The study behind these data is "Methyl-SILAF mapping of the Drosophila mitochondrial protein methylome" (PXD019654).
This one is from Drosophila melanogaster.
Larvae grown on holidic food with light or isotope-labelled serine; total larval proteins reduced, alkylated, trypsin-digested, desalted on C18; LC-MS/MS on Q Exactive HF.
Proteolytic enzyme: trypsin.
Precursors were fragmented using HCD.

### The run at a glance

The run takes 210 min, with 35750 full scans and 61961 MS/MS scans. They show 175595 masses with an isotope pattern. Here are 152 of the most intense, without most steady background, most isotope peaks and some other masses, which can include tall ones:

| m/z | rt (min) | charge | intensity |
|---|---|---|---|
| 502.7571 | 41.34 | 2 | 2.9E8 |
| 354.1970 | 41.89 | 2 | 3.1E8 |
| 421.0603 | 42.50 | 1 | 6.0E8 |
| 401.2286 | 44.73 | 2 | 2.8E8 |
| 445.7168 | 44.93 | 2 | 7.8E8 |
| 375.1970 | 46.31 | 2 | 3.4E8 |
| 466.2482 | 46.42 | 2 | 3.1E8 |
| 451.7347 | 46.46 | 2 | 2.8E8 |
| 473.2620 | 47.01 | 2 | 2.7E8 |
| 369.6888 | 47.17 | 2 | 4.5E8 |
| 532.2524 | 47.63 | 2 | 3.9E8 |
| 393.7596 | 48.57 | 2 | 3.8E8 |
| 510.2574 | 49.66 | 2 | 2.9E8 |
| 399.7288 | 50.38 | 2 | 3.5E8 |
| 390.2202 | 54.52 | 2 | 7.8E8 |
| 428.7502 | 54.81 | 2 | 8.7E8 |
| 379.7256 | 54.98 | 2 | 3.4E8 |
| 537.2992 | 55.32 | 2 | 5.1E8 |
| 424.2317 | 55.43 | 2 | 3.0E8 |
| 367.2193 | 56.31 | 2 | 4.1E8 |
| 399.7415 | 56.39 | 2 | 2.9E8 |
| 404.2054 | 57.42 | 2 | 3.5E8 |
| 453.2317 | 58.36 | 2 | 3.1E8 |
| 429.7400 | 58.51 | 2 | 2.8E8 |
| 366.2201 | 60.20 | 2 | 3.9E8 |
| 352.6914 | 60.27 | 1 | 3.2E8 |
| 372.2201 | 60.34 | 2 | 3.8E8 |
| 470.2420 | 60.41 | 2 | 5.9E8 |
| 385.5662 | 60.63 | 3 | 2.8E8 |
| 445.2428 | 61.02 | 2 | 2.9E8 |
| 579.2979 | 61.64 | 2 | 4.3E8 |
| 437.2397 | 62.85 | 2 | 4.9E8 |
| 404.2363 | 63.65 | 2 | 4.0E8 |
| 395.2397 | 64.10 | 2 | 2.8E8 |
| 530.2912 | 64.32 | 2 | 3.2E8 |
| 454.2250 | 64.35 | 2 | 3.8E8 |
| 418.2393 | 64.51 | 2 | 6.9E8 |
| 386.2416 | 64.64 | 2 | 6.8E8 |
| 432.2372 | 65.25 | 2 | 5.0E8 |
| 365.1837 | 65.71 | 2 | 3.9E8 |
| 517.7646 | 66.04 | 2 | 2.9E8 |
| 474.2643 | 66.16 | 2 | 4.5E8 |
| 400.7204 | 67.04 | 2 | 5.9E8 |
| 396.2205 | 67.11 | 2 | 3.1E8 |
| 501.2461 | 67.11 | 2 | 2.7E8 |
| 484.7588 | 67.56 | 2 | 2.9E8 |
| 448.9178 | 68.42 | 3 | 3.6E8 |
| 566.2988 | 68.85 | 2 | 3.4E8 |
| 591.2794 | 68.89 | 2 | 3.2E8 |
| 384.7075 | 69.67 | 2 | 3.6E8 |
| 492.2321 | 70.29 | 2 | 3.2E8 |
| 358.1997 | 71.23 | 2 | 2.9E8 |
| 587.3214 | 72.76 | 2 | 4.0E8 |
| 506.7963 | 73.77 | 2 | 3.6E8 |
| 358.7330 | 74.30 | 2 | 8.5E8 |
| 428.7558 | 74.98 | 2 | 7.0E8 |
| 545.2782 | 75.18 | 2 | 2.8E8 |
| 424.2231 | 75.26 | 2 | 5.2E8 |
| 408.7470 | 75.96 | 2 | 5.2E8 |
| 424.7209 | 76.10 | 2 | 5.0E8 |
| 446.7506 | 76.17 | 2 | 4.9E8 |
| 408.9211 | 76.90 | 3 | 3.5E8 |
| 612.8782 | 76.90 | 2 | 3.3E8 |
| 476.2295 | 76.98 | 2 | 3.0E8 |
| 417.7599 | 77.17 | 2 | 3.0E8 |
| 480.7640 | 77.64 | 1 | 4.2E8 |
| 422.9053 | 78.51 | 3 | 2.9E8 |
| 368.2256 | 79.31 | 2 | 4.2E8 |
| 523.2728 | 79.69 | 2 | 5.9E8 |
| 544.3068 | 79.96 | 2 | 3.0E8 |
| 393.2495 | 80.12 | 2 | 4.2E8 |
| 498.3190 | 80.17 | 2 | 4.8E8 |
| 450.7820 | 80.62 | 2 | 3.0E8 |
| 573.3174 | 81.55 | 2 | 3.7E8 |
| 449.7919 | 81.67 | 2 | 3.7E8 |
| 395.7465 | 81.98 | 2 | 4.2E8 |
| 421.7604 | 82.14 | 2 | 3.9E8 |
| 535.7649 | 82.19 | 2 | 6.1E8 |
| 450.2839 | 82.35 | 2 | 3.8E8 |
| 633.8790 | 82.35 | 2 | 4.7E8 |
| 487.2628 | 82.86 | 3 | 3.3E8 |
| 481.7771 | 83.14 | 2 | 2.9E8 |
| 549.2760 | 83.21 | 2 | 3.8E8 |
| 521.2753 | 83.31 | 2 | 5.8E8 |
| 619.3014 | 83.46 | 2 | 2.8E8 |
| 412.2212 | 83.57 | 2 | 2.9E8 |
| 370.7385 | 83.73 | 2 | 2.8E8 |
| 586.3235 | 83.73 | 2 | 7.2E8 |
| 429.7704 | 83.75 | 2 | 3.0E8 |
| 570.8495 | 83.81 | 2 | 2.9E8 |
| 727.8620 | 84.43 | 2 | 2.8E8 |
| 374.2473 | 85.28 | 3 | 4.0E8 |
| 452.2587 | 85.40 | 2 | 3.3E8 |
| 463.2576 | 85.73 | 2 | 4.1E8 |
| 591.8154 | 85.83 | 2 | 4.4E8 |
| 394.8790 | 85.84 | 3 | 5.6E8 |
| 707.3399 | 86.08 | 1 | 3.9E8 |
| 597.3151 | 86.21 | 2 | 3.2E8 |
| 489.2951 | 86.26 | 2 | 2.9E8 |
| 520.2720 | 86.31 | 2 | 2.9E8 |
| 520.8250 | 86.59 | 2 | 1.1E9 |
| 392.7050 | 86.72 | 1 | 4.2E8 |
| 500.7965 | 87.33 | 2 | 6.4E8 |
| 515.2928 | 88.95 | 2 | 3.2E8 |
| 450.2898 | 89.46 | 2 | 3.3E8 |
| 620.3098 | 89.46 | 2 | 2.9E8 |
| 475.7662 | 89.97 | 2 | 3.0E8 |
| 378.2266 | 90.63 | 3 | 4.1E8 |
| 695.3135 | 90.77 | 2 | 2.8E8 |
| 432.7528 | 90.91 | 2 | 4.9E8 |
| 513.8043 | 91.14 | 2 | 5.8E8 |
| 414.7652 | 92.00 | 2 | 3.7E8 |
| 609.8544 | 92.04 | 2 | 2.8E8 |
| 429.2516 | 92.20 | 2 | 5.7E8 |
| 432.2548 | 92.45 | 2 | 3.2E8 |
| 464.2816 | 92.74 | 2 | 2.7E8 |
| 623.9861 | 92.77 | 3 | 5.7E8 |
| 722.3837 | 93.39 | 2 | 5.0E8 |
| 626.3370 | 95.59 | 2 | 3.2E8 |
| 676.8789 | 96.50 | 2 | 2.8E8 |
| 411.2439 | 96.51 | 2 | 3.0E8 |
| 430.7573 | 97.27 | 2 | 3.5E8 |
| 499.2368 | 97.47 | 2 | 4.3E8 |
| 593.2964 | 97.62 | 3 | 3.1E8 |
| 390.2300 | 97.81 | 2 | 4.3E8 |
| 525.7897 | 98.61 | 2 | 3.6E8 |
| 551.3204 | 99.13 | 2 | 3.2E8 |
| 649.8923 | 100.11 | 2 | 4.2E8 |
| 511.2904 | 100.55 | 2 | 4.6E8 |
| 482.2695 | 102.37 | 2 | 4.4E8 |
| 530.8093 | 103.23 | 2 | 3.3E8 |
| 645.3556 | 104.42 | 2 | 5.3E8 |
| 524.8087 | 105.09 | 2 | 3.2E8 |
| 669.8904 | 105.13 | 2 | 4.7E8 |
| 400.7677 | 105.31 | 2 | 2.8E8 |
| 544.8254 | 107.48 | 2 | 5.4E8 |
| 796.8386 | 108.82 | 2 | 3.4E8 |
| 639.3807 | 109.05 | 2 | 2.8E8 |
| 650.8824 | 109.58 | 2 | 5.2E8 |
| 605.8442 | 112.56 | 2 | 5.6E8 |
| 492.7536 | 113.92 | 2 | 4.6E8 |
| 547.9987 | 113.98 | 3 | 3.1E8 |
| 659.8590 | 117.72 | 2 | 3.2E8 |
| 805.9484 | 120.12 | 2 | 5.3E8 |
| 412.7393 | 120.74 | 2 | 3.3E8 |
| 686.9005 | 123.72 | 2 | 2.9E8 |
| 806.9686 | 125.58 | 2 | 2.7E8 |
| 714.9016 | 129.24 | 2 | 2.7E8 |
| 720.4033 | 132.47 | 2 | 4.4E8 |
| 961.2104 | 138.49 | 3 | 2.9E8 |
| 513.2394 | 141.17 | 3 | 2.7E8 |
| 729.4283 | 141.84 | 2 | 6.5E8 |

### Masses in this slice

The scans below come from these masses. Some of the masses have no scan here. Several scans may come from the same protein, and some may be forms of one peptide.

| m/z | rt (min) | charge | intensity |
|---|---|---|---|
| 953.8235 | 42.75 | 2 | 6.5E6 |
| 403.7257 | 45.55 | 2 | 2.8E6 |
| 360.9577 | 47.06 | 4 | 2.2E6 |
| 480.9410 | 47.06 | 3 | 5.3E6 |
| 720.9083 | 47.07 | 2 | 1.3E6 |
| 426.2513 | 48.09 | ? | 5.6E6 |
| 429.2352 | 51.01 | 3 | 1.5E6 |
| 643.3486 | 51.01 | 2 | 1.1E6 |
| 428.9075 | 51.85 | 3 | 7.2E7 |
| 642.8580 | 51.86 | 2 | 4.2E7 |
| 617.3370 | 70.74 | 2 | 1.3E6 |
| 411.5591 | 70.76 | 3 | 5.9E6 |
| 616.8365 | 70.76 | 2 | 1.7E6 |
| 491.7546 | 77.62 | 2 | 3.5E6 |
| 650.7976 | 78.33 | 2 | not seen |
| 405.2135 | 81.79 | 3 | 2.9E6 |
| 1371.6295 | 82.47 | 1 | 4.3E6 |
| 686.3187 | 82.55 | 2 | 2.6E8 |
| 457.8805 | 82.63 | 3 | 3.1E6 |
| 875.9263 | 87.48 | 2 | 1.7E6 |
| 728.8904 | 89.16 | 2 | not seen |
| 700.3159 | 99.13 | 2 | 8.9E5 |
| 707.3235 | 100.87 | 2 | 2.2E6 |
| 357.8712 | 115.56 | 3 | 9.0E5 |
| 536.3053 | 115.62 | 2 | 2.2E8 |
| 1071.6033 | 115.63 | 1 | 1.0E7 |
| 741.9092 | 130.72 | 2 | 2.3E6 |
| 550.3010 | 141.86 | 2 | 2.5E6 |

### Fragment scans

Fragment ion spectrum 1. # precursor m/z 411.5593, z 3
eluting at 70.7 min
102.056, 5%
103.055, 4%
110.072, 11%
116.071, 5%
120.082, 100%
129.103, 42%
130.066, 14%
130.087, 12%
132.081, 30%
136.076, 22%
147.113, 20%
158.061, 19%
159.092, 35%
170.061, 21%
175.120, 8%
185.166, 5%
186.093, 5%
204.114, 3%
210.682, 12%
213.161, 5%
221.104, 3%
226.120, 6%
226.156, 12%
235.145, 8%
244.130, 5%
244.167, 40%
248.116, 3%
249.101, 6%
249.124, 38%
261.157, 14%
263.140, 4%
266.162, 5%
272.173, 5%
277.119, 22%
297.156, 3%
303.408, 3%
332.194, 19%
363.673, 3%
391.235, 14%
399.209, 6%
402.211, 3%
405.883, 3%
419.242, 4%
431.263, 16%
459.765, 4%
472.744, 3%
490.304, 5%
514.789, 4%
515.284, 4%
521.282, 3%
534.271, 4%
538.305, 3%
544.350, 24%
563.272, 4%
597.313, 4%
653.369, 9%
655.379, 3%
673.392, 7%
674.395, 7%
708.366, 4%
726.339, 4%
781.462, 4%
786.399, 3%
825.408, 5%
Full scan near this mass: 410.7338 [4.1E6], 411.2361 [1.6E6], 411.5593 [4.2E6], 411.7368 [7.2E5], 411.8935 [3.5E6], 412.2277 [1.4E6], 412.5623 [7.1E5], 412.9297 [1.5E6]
Fragment annotation: 147.113 is y1+; 244.167 is y2+; 391.235 is y3+; 490.304 is y4+; 653.369 is y5+; 781.462 is y6+; 261.157 is y6+++; 459.765 is y7++; 129.103 is y1-H2O+; 130.087 is y1-NH3+; 226.156 is y2-H2O+; 515.284 is y8-NH3++; 563.272 is b4-NH3+; 726.339 is b5-NH3+; 363.673 is b5-NH3++; 825.408 is b6-NH3+; 405.883 is precursor-NH3+++; 235.145 is internal-YV-CO; 263.140 is internal-YV; 266.162 is internal-HK; 538.305 is internal-KYVF; 110.072 is Imm-H; 120.082 is Imm-F; 136.076 is Imm-Y; 159.092 is Imm-W
Putative peptide: WQHKYVFPK - 99%

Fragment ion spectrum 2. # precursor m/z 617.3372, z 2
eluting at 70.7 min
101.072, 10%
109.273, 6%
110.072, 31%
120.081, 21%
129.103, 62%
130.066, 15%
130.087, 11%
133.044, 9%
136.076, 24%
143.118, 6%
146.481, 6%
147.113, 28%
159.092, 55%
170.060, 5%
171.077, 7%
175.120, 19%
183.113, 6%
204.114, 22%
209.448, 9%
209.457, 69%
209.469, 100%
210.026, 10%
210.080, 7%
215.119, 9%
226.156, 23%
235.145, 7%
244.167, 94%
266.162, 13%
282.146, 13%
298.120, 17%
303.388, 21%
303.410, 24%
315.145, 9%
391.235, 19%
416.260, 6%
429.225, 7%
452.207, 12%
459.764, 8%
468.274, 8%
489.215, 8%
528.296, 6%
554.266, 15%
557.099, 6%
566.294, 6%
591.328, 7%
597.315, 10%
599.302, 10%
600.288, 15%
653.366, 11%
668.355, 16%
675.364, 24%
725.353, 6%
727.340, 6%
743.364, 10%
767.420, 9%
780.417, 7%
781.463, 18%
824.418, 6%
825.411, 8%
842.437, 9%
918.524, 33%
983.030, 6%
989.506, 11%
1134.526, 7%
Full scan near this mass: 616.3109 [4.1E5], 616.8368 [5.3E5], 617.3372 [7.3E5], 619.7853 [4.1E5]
Fragment annotation: 147.113 is y1+; 244.167 is y2+; 391.235 is y3+; 653.366 is y5+; 781.463 is y6+; 918.524 is y7+; 459.764 is y7++; 315.145 is b2+; 452.207 is b3+; 743.364 is b5+; 842.437 is b6+; 989.506 is b7+; 129.103 is y1-H2O+; 130.087 is y1-NH3+; 226.156 is y2-H2O+; 298.120 is b2-NH3+; 725.353 is b5-H2O+; 824.418 is b6-H2O+; 825.411 is b6-NH3+; 266.162 is internal-HK; 429.225 is internal-HKY; 528.296 is internal-HKYV; 101.072 is Imm-Q; 110.072 is Imm-H; 120.081 is Imm-F; 136.076 is Imm-Y; 159.092 is Imm-W
Putative peptide: WQHKYVFPK picked at isotope +1 - 99%

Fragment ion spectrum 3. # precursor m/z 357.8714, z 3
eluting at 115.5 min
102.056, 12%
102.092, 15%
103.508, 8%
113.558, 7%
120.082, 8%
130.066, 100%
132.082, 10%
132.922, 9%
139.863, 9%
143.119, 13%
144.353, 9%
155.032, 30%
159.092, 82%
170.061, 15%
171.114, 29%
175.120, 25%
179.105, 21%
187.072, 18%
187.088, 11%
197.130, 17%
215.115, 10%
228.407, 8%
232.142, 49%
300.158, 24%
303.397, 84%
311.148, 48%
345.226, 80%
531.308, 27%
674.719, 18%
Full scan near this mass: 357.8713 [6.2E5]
Fragment annotation: 175.120 is y1+; 232.142 is y2+; 345.226 is y3+; 531.308 is y4+; 171.114 is b2+; 300.158 is b3+; 215.115 is y2-NH3+; 143.119 is a2+; 187.072 is internal-GE; 102.056 is Imm-E; 159.092 is Imm-W
Putative peptide: LGEIGAWLGR - 99%

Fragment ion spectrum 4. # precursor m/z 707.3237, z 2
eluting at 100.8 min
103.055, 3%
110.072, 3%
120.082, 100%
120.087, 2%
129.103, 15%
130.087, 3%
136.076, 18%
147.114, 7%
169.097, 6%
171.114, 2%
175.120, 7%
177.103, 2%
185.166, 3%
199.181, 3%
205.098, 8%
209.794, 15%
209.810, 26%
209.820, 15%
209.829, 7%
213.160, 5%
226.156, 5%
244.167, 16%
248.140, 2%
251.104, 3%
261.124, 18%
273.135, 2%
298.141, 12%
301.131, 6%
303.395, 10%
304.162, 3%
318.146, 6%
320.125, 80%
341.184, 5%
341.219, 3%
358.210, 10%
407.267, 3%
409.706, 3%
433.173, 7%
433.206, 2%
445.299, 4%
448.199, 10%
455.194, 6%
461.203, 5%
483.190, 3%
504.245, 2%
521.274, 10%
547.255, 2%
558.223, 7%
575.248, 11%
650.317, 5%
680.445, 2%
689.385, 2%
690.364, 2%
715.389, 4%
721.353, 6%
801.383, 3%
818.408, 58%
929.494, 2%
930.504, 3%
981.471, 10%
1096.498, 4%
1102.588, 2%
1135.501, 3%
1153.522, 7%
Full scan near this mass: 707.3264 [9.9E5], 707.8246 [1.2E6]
Fragment annotation: 147.114 is y1+; 244.167 is y2+; 358.210 is y3+; 521.274 is y4+; 650.317 is y5+; 721.353 is y6+; 818.408 is y7+; 409.706 is y7++; 981.471 is y8+; 1096.498 is y9+; 1153.522 is y10+; 261.124 is b2+; 318.146 is b3+; 433.173 is b4+; 129.103 is y1-H2O+; 130.087 is y1-NH3+; 226.156 is y2-H2O+; 341.184 is y3-NH3+; 504.245 is y4-NH3+; 801.383 is y7-NH3+; 1135.501 is y10-H2O+; 169.097 is internal-PA; 177.103 is internal-FG-CO; 205.098 is internal-FG; 298.141 is internal-PAE; 320.125 is internal-FGD; 461.203 is internal-YPAE; 483.190 is internal-FGDY; 575.248 is internal-PAEYN; 120.082 is Imm-F; 136.076 is Imm-Y
Putative peptide: (ac)-AFGDYPAEYNPK - 99%

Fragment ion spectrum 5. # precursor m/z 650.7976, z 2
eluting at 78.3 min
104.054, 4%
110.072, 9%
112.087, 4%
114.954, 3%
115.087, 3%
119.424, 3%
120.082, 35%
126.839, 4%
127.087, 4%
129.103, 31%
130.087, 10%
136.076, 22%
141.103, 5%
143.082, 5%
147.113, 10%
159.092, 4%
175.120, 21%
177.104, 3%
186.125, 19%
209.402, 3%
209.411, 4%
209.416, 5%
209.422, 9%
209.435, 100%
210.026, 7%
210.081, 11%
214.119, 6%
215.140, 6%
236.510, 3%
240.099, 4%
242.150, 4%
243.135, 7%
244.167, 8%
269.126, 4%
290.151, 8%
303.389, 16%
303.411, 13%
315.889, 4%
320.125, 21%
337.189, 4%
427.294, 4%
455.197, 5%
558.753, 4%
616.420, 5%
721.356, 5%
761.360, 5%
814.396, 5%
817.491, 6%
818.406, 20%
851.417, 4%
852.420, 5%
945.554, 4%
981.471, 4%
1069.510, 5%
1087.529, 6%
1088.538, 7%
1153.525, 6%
Relative to scan 4, this peptide measures about 113.05 Da lighter. Recurring here: scan 4's y1+, y2+, y6+, y7+, y8+ and y10+. Shifted by that mass: scan 4's b4+ to 320.125 (b3+ here).
Fragment annotation: 147.113 is y1+; 244.167 is y2+; 721.356 is y6+; 818.406 is y7+; 981.471 is y8+; 1153.525 is y10+; 320.125 is b3+; 129.103 is y1-H2O+; 130.087 is y1-NH3+; 177.104 is a2+; 120.082 is Imm-F; 136.076 is Imm-Y
Putative peptide: FGDYPAEYNPK - 99%

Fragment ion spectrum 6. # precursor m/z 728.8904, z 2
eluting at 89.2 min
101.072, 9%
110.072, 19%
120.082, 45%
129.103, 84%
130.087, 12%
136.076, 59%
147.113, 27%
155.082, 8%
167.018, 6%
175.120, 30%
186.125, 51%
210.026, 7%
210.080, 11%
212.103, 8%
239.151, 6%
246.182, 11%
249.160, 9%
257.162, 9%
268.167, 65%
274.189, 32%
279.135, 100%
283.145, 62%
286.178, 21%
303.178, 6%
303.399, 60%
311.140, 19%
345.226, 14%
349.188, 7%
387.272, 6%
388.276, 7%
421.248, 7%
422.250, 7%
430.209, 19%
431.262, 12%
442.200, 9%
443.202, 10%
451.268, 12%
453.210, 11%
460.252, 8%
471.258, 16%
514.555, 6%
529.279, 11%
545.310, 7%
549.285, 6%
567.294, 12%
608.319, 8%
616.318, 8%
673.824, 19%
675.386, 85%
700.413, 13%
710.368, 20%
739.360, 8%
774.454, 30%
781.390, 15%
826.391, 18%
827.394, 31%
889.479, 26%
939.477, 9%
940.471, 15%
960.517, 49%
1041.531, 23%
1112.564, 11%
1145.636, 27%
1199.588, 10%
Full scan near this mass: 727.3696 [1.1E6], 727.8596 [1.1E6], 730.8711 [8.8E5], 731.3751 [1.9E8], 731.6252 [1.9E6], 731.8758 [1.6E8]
Fragment annotation: 147.113 is y1+; 246.182 is y2+; 431.262 is y4+; 675.386 is y6+; 774.454 is y7+; 889.479 is y8+; 960.517 is y9+; 1145.636 is y11+; 311.140 is b2+; 567.294 is b5+; 781.390 is b7+; 129.103 is y1-H2O+; 130.087 is y1-NH3+; 549.285 is b5-H2O+; 283.145 is a2+; 257.162 is internal-GKA; 349.188 is internal-YGK; 430.209 is internal-PFGQ; 529.279 is internal-PFGQV; 101.072 is Imm-Q; 120.082 is Imm-F; 136.076 is Imm-Y
Putative peptide: FYGKADVPFGQVK picked at isotope +1 - 99%

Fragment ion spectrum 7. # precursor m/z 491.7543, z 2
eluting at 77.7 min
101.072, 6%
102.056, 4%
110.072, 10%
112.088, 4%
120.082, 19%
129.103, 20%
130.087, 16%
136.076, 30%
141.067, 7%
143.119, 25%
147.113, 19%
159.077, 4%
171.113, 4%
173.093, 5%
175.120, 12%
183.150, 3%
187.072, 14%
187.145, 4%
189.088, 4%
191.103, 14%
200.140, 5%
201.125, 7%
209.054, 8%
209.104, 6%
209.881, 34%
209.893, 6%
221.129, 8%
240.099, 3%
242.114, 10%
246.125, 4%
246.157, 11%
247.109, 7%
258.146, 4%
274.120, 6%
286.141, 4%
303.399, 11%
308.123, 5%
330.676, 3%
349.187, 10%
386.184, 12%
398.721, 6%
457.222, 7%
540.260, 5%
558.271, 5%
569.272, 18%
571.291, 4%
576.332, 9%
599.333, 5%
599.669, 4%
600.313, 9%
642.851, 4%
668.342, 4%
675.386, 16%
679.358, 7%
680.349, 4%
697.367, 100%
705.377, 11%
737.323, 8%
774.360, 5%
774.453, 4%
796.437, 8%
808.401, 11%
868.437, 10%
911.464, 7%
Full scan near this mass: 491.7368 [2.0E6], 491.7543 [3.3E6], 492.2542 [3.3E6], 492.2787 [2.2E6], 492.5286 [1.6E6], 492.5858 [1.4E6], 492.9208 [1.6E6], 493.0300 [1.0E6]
Fragment annotation: none made
Putative peptide: none found

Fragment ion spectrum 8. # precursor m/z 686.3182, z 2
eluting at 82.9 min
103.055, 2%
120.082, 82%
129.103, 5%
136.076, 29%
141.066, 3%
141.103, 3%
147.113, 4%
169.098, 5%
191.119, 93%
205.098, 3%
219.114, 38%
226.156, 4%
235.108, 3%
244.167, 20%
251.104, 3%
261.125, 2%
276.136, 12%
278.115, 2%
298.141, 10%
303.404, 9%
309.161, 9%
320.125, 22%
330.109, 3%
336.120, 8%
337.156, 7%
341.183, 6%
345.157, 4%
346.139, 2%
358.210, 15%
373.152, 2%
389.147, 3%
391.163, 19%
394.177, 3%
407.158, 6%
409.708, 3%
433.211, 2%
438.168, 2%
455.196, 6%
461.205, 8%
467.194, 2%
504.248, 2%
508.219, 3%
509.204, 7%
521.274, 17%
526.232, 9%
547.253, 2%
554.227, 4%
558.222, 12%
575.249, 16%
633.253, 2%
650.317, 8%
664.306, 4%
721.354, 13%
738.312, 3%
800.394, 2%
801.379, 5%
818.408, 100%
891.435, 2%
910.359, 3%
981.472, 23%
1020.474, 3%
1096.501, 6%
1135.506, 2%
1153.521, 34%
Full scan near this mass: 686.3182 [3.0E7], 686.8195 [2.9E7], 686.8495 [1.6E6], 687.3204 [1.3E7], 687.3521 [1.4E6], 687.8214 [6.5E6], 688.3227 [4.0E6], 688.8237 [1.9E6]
Against scan 4, the neutral mass is about 42.01 Da lighter. Recurring here: that scan's y4+, y5+, y6+, y7+, y7++, y8+, y9+ and y10+. Moved by the same mass: that scan's b2+ to 219.114, b3+ to 276.136, b4+ to 391.163.
Fragment annotation: 147.113 is y1+; 244.167 is y2+; 358.210 is y3+; 521.274 is y4+; 650.317 is y5+; 721.354 is y6+; 818.408 is y7+; 409.708 is y7++; 981.472 is y8+; 1096.501 is y9+; 1153.521 is y10+; 219.114 is b2+; 276.136 is b3+; 391.163 is b4+; 554.227 is b5+; 129.103 is y1-H2O+; 226.156 is y2-H2O+; 341.183 is y3-NH3+; 504.248 is y4-NH3+; 800.394 is y7-H2O+; 801.379 is y7-NH3+; 1135.506 is y10-H2O+; 373.152 is b4-H2O+; 191.119 is a2+; 526.232 is a5+; 141.103 is internal-PA-CO; 169.098 is internal-PA; 205.098 is internal-FG; 261.125 is internal-YP; 278.115 is internal-YN; 298.141 is internal-PAE; 320.125 is internal-FGD; 336.120 is internal-GDY; 389.147 is internal-EYN-H2O; 407.158 is internal-EYN; 461.205 is internal-YPAE; 575.249 is internal-PAEYN; 120.082 is Imm-F; 136.076 is Imm-Y
Putative peptide: AFGDYPAEYNPK - 99%

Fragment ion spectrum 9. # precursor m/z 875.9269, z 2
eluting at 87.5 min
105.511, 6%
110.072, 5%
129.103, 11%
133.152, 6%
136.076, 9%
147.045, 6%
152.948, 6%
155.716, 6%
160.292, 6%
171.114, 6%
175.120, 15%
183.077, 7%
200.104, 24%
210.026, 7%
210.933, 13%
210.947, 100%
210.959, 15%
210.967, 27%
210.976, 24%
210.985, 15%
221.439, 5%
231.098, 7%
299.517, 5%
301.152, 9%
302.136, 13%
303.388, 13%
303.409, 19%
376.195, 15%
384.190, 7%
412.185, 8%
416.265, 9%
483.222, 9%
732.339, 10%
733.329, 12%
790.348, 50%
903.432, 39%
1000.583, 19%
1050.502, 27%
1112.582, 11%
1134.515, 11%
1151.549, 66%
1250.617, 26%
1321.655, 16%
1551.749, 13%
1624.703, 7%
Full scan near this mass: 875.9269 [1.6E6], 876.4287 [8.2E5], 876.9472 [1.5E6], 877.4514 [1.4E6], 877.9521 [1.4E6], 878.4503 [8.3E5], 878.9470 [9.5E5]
Fragment annotation: 175.120 is y1+; 376.195 is y3+; 733.329 is y6+; 790.348 is y7+; 903.432 is y8+; 1050.502 is y9+; 1151.549 is y10+; 1250.617 is y11+; 1321.655 is y12+; 1551.749 is y14+; 200.104 is b2+; 301.152 is b3+; 1134.515 is y10-NH3+; 183.077 is b2-NH3+; 412.185 is b4-H2O+; 483.222 is b5-H2O+; 171.114 is internal-AV; 231.098 is internal-TE; 302.136 is internal-TEA
Putative peptide: AQTEAVTFLGNQDSNR - 99%

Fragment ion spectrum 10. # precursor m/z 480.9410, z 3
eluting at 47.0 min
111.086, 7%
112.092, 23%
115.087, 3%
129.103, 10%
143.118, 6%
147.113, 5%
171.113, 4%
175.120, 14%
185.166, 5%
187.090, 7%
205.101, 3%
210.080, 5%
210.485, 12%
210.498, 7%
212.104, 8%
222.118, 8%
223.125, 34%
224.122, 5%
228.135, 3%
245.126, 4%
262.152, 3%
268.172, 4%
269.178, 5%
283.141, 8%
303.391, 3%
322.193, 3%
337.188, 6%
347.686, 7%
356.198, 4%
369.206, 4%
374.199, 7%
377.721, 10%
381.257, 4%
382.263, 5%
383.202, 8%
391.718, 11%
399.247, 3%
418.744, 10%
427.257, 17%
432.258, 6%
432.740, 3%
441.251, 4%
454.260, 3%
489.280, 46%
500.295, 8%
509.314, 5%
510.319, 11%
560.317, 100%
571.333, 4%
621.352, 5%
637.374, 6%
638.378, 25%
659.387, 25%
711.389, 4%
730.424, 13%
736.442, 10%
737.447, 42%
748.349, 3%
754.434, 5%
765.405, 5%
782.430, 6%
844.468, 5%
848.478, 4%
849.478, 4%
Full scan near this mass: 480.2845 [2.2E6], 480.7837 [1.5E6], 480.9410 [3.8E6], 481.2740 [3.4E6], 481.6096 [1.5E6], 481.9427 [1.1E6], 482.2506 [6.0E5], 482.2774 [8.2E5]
Fragment annotation: 175.120 is y1+; 262.152 is y2+; 432.258 is y4+; 489.280 is y5+; 560.317 is y6+; 659.387 is y7+; 730.424 is y8+; 844.468 is y9+; 399.247 is b3+; 500.295 is b4+; 711.389 is b6+; 356.198 is b6++; 782.430 is b7+; 391.718 is b7++; 441.251 is b8++; 245.126 is y2-NH3+; 347.686 is b6-NH3++; 765.405 is b7-NH3+; 383.202 is b7-NH3++; 432.740 is b8-NH3++; 754.434 is a7+; 143.118 is internal-AV-CO; 171.113 is internal-AV; 212.104 is internal-PN; 228.135 is internal-VAG; 283.141 is internal-PNA
Putative peptide: RNKTPNAVAGAVSR - 99%

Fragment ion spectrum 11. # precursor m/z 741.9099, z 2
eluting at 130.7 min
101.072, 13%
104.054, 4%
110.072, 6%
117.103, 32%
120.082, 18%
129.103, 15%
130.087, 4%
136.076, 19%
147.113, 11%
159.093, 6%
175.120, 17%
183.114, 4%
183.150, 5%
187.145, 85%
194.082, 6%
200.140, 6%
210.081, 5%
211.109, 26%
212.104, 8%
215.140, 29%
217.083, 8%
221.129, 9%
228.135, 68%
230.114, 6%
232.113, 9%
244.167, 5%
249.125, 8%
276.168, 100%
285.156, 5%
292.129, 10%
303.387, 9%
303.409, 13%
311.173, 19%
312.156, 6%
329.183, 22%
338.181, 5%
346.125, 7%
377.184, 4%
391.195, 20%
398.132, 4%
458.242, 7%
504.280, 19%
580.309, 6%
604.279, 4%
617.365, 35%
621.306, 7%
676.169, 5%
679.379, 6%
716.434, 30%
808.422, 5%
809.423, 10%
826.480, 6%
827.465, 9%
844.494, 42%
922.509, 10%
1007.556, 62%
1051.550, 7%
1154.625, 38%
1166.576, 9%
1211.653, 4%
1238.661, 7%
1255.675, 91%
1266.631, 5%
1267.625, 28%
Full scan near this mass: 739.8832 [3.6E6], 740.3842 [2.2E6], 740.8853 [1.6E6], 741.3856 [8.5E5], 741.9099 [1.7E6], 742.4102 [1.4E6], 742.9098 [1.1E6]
Fragment annotation: 175.120 is y1+; 276.168 is y2+; 391.195 is y3+; 504.280 is y4+; 617.365 is y5+; 716.434 is y6+; 844.494 is y7+; 1007.556 is y8+; 1154.625 is y9+; 1255.675 is y10+; 228.135 is b2+; 329.183 is b3+; 826.480 is y7-H2O+; 827.465 is y7-NH3+; 211.109 is b2-NH3+; 311.173 is b3-H2O+; 312.156 is b3-NH3+; 458.242 is b4-H2O+; 621.306 is b5-H2O+; 200.140 is a2+; 212.104 is internal-QT-H2O; 217.083 is internal-DT; 221.129 is internal-TF-CO; 230.114 is internal-QT; 249.125 is internal-TF; 292.129 is internal-YQ; 377.184 is internal-QTF; 101.072 is Imm-Q; 120.082 is Imm-F; 136.076 is Imm-Y
Putative peptide: VQTFYQVLIDTR - 90%

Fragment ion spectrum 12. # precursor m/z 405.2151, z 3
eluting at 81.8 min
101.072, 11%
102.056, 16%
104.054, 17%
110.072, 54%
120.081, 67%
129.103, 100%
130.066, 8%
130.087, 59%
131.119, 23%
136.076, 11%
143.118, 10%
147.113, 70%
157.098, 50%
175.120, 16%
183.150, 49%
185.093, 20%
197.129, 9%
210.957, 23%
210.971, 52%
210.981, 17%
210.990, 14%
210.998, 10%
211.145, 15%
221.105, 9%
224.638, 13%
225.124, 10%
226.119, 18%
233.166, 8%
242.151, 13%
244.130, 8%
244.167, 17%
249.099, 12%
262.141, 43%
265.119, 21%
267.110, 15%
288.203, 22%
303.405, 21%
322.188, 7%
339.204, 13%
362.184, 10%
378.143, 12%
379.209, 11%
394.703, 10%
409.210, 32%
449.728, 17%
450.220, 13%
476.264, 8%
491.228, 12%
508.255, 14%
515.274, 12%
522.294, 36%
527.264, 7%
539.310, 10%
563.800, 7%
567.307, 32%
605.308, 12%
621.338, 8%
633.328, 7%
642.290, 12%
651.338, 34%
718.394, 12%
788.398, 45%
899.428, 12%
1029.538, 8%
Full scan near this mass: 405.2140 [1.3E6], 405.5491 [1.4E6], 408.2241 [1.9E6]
Fragment annotation: 147.113 is y1+; 262.141 is y2+; 409.210 is y3+; 522.294 is y4+; 651.338 is y5+; 788.398 is y6+; 394.703 is y6++; 1029.538 is y8+; 515.274 is y8++; 563.800 is y9++; 185.093 is b2+; 129.103 is y1-H2O+; 130.087 is y1-NH3+; 244.130 is y2-H2O+; 633.328 is y5-H2O+; 899.428 is y7-NH3+; 449.728 is y7-H2O++; 450.220 is y7-NH3++; 157.098 is a2+; 183.150 is internal-PL-CO; 211.145 is internal-PL; 242.151 is internal-LQ; 249.099 is internal-HE-H2O; 267.110 is internal-HE; 339.204 is internal-PLQ; 379.209 is internal-LQH; 476.264 is internal-PLQH; 508.255 is internal-LQHE; 527.264 is internal-HELF; 605.308 is internal-PLQHE; 718.394 is internal-PLQHEL; 101.072 is Imm-Q; 102.056 is Imm-E; 110.072 is Imm-H; 120.081 is Imm-F
Putative peptide: SPLQHELFDK - 99%

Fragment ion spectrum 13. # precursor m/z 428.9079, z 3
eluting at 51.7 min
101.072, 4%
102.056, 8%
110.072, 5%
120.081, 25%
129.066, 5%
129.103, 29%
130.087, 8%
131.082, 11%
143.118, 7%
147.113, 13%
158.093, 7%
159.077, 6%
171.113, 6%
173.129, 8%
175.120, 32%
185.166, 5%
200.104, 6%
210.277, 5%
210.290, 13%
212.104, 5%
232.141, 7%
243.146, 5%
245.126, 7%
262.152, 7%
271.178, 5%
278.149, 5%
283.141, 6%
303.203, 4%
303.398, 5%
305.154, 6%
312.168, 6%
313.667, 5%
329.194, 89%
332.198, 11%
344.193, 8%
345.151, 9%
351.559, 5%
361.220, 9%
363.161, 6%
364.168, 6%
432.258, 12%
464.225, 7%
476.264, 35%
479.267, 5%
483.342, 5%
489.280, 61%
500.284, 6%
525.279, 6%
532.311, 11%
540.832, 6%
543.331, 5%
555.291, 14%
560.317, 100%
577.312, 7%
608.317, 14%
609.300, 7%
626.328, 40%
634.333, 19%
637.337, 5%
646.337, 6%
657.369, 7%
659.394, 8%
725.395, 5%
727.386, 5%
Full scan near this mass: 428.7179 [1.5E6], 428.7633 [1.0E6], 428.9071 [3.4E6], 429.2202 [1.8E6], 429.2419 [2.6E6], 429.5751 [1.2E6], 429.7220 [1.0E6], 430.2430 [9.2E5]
Relative to scan 10, this peptide measures about 156.10 Da lighter. Shared peaks include that scan's y1+, y2+, y4+, y5+ and y6+. Shifted by that mass, divided by the ion's charge: that scan's b3+ to 243.146 (b2+ here), b4+ to 344.193 (b3+ here), b6+ to 555.291 (b5+ here), b6++ to 278.149 (b5++ here), b7+ to 626.328 (b6+ here).
Fragment annotation: 175.120 is y1+; 262.152 is y2+; 361.220 is y3+; 432.258 is y4+; 489.280 is y5+; 560.317 is y6+; 243.146 is b2+; 344.193 is b3+; 555.291 is b5+; 278.149 is b5++; 626.328 is b6+; 313.667 is b6++; 725.395 is b7+; 158.093 is y1-NH3+; 245.126 is y2-NH3+; 608.317 is b6-H2O+; 609.300 is b6-NH3+; 305.154 is b6-NH3++; 101.072 is internal-AG-CO; 129.066 is internal-AG; 143.118 is internal-AV-CO; 171.113 is internal-AV; 200.104 is internal-AGA; 212.104 is internal-PN; 283.141 is internal-PNA
Putative peptide: NKTPNAVAGAVSR - 99%

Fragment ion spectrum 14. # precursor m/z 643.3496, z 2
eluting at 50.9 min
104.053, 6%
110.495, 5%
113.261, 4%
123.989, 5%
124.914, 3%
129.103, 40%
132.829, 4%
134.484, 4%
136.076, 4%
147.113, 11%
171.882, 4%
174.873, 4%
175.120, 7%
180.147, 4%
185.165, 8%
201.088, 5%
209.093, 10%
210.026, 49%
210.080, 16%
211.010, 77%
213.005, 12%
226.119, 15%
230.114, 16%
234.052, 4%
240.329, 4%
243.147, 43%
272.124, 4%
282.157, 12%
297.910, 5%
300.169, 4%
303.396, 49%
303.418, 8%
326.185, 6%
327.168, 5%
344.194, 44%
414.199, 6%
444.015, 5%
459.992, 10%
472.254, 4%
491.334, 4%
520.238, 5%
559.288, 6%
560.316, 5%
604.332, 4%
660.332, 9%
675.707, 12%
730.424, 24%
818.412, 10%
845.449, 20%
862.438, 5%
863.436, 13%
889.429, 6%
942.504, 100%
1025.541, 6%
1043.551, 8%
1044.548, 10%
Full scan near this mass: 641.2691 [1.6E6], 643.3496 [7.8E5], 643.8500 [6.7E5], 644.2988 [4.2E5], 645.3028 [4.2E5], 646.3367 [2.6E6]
Against scan 13, this peptide measures about 0.98 Da heavier. Shared peaks include that scan's b2+, b3+, y1+ and y6+.
Fragment annotation: 175.120 is y1+; 560.316 is y6+; 730.424 is y8+; 845.449 is y9+; 942.504 is y10+; 1043.551 is y11+; 243.147 is b2+; 344.194 is b3+; 472.254 is y5-NH3+; 1025.541 is y11-H2O+; 226.119 is b2-NH3+; 326.185 is b3-H2O+; 327.168 is b3-NH3+; 1044.548 is y11+ 13C
Putative peptide: NKTPN(deam)AVAGAVSR - 99%

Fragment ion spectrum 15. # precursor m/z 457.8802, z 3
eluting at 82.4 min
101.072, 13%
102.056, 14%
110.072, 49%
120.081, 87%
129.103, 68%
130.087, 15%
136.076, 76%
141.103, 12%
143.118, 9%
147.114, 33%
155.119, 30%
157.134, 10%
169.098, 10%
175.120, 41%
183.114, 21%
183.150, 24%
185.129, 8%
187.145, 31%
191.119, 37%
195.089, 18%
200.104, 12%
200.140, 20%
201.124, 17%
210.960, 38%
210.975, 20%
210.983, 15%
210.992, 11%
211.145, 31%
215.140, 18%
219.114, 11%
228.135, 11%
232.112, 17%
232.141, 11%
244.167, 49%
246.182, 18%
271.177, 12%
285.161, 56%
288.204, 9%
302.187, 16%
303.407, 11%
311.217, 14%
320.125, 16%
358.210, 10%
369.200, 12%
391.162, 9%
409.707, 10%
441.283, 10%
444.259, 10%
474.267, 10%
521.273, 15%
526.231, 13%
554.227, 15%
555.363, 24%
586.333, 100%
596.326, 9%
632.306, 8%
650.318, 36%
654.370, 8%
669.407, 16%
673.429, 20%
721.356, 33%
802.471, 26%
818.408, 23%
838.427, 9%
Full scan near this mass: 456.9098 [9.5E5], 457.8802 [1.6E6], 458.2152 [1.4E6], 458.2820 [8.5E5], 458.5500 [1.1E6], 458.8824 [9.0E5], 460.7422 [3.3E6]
The same neutral mass as scan 8, in a different charge state. The peaks in common include that scan's y1+, y2+, y3+, y4+, y5+, y6+, y7+ and y7++.
Fragment annotation: 147.114 is y1+; 244.167 is y2+; 358.210 is y3+; 521.273 is y4+; 650.318 is y5+; 721.356 is y6+; 818.408 is y7+; 409.707 is y7++; 219.114 is b2+; 391.162 is b4+; 554.227 is b5+; 129.103 is y1-H2O+; 130.087 is y1-NH3+; 632.306 is y5-H2O+; 191.119 is a2+; 526.231 is a5+; 320.125 is internal-FGD; 102.056 is Imm-E; 120.081 is Imm-F; 136.076 is Imm-Y
Putative peptide: AFGDYPAEYNPK - 99%

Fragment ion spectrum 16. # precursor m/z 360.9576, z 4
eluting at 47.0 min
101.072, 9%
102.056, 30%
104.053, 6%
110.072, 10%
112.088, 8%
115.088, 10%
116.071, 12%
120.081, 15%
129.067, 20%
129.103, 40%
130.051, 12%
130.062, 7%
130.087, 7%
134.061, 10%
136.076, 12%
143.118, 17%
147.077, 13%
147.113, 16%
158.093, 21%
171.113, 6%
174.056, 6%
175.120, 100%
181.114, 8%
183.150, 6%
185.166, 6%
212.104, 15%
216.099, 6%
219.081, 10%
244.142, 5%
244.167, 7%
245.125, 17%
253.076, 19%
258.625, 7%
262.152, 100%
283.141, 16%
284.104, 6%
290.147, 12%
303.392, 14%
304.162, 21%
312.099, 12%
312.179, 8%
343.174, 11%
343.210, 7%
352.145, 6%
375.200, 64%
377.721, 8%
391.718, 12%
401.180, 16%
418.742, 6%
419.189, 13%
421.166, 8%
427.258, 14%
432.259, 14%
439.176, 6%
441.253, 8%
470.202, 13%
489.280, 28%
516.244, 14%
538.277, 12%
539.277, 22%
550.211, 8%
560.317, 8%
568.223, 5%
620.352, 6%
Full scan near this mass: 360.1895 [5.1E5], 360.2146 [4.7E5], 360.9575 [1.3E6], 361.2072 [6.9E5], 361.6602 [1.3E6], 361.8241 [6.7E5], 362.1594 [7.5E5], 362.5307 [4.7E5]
Same neutral mass as scan 10, at another charge and at about the same time. Shared peaks include that scan's b7++, b8++, y1+, y2+, y4+, y5+ and y6+.
Fragment annotation: 175.120 is y1+; 262.152 is y2+; 181.114 is y3++; 432.259 is y4+; 489.280 is y5+; 560.317 is y6+; 391.718 is b7++; 441.253 is b8++; 158.093 is y1-NH3+; 244.142 is y2-H2O+; 245.125 is y2-NH3+; 343.210 is y3-H2O+; 283.141 is internal-PNA; 112.088 is Imm-R-NH3
Putative peptide: RNKTPNAVAGAVSR - 99%

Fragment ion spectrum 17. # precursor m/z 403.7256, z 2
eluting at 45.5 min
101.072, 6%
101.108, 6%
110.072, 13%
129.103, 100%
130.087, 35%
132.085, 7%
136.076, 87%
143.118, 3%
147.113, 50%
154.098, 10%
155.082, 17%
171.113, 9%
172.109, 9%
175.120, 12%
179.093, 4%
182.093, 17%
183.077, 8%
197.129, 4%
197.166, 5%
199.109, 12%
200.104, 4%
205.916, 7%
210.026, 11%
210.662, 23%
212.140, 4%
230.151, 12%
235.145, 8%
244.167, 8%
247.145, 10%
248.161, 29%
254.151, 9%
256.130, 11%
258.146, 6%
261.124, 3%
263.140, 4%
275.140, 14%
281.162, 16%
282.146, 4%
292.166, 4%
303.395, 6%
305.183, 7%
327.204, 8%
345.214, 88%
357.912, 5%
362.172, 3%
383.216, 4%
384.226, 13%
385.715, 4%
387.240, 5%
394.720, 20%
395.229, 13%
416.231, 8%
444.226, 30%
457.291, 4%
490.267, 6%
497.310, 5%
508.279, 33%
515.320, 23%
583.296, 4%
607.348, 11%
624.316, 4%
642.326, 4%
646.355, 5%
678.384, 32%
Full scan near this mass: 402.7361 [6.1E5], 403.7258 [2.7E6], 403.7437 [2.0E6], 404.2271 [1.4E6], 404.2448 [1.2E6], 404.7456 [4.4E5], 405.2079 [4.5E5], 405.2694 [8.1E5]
Fragment annotation: 147.113 is y1+; 248.161 is y2+; 345.214 is y3+; 508.279 is y4+; 607.348 is y5+; 678.384 is y6+; 200.104 is b2+; 129.103 is y1-H2O+; 130.087 is y1-NH3+; 230.151 is y2-H2O+; 327.204 is y3-H2O+; 490.267 is y4-H2O+; 182.093 is b2-H2O+; 183.077 is b2-NH3+; 281.162 is b3-H2O+; 282.146 is b3-NH3+; 444.226 is b4-H2O+; 642.326 is b6-H2O+; 101.072 is a1+; 172.109 is a2+; 394.720 is precursor-H2O++; 143.118 is internal-AV-CO; 171.113 is internal-AV; 199.109 is internal-PT; 235.145 is internal-VY-CO; 261.124 is internal-YP; 263.140 is internal-VY; 362.172 is internal-YPT; 101.108 is Imm-K; 136.076 is Imm-Y
Putative peptide: QAVYPTK - 99%

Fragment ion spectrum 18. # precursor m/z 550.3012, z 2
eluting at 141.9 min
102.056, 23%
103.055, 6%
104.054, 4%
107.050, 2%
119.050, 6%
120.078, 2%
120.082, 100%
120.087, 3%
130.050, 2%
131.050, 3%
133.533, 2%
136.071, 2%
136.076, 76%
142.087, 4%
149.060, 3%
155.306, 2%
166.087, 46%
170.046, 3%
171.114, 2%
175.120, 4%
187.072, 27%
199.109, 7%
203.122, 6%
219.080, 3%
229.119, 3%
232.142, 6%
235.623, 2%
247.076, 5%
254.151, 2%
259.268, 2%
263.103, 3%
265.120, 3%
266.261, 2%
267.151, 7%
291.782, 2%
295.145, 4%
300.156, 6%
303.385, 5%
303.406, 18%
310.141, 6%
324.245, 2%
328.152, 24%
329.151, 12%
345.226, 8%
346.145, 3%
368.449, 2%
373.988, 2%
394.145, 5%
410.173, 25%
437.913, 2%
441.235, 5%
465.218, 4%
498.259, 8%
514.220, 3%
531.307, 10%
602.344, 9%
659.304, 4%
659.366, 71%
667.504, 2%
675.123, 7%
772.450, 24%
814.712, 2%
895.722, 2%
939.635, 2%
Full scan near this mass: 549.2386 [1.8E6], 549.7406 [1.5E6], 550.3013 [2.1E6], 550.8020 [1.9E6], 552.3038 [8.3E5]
Against scan 3, this peptide measures about 28.00 Da heavier. The peaks in common include scan 3's y1+, y2+, y3+ and y4+. Moved by the same mass: that scan's b2+ to 199.109, b3+ to 328.152.
Fragment annotation: 175.120 is y1+; 232.142 is y2+; 345.226 is y3+; 531.307 is y4+; 602.344 is y5+; 659.366 is y6+; 772.450 is y7+; 142.087 is b1+; 199.109 is b2+; 328.152 is b3+; 441.235 is b4+; 498.259 is b5+; 310.141 is b3-H2O+; 171.114 is a2+; 300.156 is a3+; 102.056 is Imm-E
Putative peptide: (fo)-LGEIGAWLGR - 90%

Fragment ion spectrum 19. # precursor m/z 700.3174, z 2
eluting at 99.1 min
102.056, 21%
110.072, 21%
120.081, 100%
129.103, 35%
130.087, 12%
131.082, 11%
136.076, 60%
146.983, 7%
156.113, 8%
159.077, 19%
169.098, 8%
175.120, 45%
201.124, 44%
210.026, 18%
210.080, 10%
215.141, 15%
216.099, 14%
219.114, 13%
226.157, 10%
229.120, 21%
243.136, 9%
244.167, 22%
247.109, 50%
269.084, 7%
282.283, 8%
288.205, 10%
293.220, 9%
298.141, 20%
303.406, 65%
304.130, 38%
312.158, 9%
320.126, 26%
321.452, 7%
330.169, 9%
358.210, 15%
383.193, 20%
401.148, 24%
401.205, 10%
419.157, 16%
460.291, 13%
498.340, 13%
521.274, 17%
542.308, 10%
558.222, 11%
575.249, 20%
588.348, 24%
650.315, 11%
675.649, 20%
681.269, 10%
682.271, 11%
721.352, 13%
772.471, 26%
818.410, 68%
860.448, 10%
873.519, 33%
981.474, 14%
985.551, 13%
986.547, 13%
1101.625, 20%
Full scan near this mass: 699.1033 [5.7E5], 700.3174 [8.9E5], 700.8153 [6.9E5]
Compared with scan 8, the neutral mass is about 28.00 Da heavier. The peaks in common include scan 8's y2+, y3+, y4+, y5+, y6+, y7+ and y8+. Moved by the same mass: that scan's b2+ to 247.109, b3+ to 304.130, b4+ to 419.157.
Fragment annotation: 244.167 is y2+; 358.210 is y3+; 521.274 is y4+; 650.315 is y5+; 721.352 is y6+; 818.410 is y7+; 981.474 is y8+; 247.109 is b2+; 304.130 is b3+; 419.157 is b4+; 129.103 is y1-H2O+; 130.087 is y1-NH3+; 226.157 is y2-H2O+; 401.148 is b4-H2O+; 219.114 is a2+; 298.141 is internal-PAE; 320.126 is internal-FGD; 575.249 is internal-PAEYN; 102.056 is Imm-E; 120.081 is Imm-F; 136.076 is Imm-Y
Putative peptide: (fo)-AFGDYPAEYNPK - 85%

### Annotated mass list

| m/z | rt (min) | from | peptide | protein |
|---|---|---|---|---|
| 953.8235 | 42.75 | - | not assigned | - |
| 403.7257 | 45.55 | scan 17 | QAVYPTK | POLDIP2 |
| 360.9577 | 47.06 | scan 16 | RNKTPNAVAGAVSR | ATPsynF |
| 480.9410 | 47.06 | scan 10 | RNKTPNAVAGAVSR | ATPsynF |
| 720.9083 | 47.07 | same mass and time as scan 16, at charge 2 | RNKTPNAVAGAVSR | ATPsynF |
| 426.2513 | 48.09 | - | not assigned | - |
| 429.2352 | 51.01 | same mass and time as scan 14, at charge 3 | NKTPN(deam)AVAGAVSR | ATPsynF |
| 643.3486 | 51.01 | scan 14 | NKTPN(deam)AVAGAVSR | ATPsynF |
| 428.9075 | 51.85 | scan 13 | NKTPNAVAGAVSR | ATPsynF |
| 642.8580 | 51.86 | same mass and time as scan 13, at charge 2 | NKTPNAVAGAVSR | ATPsynF |
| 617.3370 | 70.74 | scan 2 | WQHKYVFPK picked at isotope +1 | ATPsynF |
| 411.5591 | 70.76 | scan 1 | WQHKYVFPK | ATPsynF |
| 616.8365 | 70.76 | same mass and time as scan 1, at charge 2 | WQHKYVFPK | ATPsynF |
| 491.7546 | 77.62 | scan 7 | not assigned | - |
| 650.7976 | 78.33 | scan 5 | FGDYPAEYNPK | ATPsynF |
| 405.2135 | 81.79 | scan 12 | SPLQHELFDK | POLDIP2 |
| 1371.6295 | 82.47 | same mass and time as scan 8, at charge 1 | AFGDYPAEYNPK | ATPsynF |
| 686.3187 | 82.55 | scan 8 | AFGDYPAEYNPK | ATPsynF |
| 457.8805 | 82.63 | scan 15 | AFGDYPAEYNPK | ATPsynF |
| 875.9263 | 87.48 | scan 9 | AQTEAVTFLGNQDSNR | POLDIP2 |
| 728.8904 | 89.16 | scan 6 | FYGKADVPFGQVK picked at isotope +1 | ATPsynF |
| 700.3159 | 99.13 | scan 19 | (fo)-AFGDYPAEYNPK | ATPsynF |
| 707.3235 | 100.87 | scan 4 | (ac)-AFGDYPAEYNPK | ATPsynF |
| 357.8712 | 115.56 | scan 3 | LGEIGAWLGR | ATPsynF |
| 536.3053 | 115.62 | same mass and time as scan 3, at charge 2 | LGEIGAWLGR | ATPsynF |
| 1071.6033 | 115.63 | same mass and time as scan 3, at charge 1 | LGEIGAWLGR | ATPsynF |
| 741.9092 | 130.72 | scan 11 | VQTFYQVLIDTR | POLDIP2 |
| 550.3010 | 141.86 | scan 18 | (fo)-LGEIGAWLGR | ATPsynF |

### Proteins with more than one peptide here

- Scans 1, 2, 3, 4, 5, 6, 8, 10, 13, 14, 15, 16, 18 and 19: 7 peptides of Putative ATP synthase subunit f, mitochondrial (ATPsynF, Q9W141). These scans cover residues 2-13, 23-59 and 64-72 of its 107 residues.
- Scans 9, 11, 12 and 17: 4 peptides of GH11824p (POLDIP2, Q9VNC0). These scans cover residues 31-37, 163-174, 181-196 and 221-230 of its 410 residues.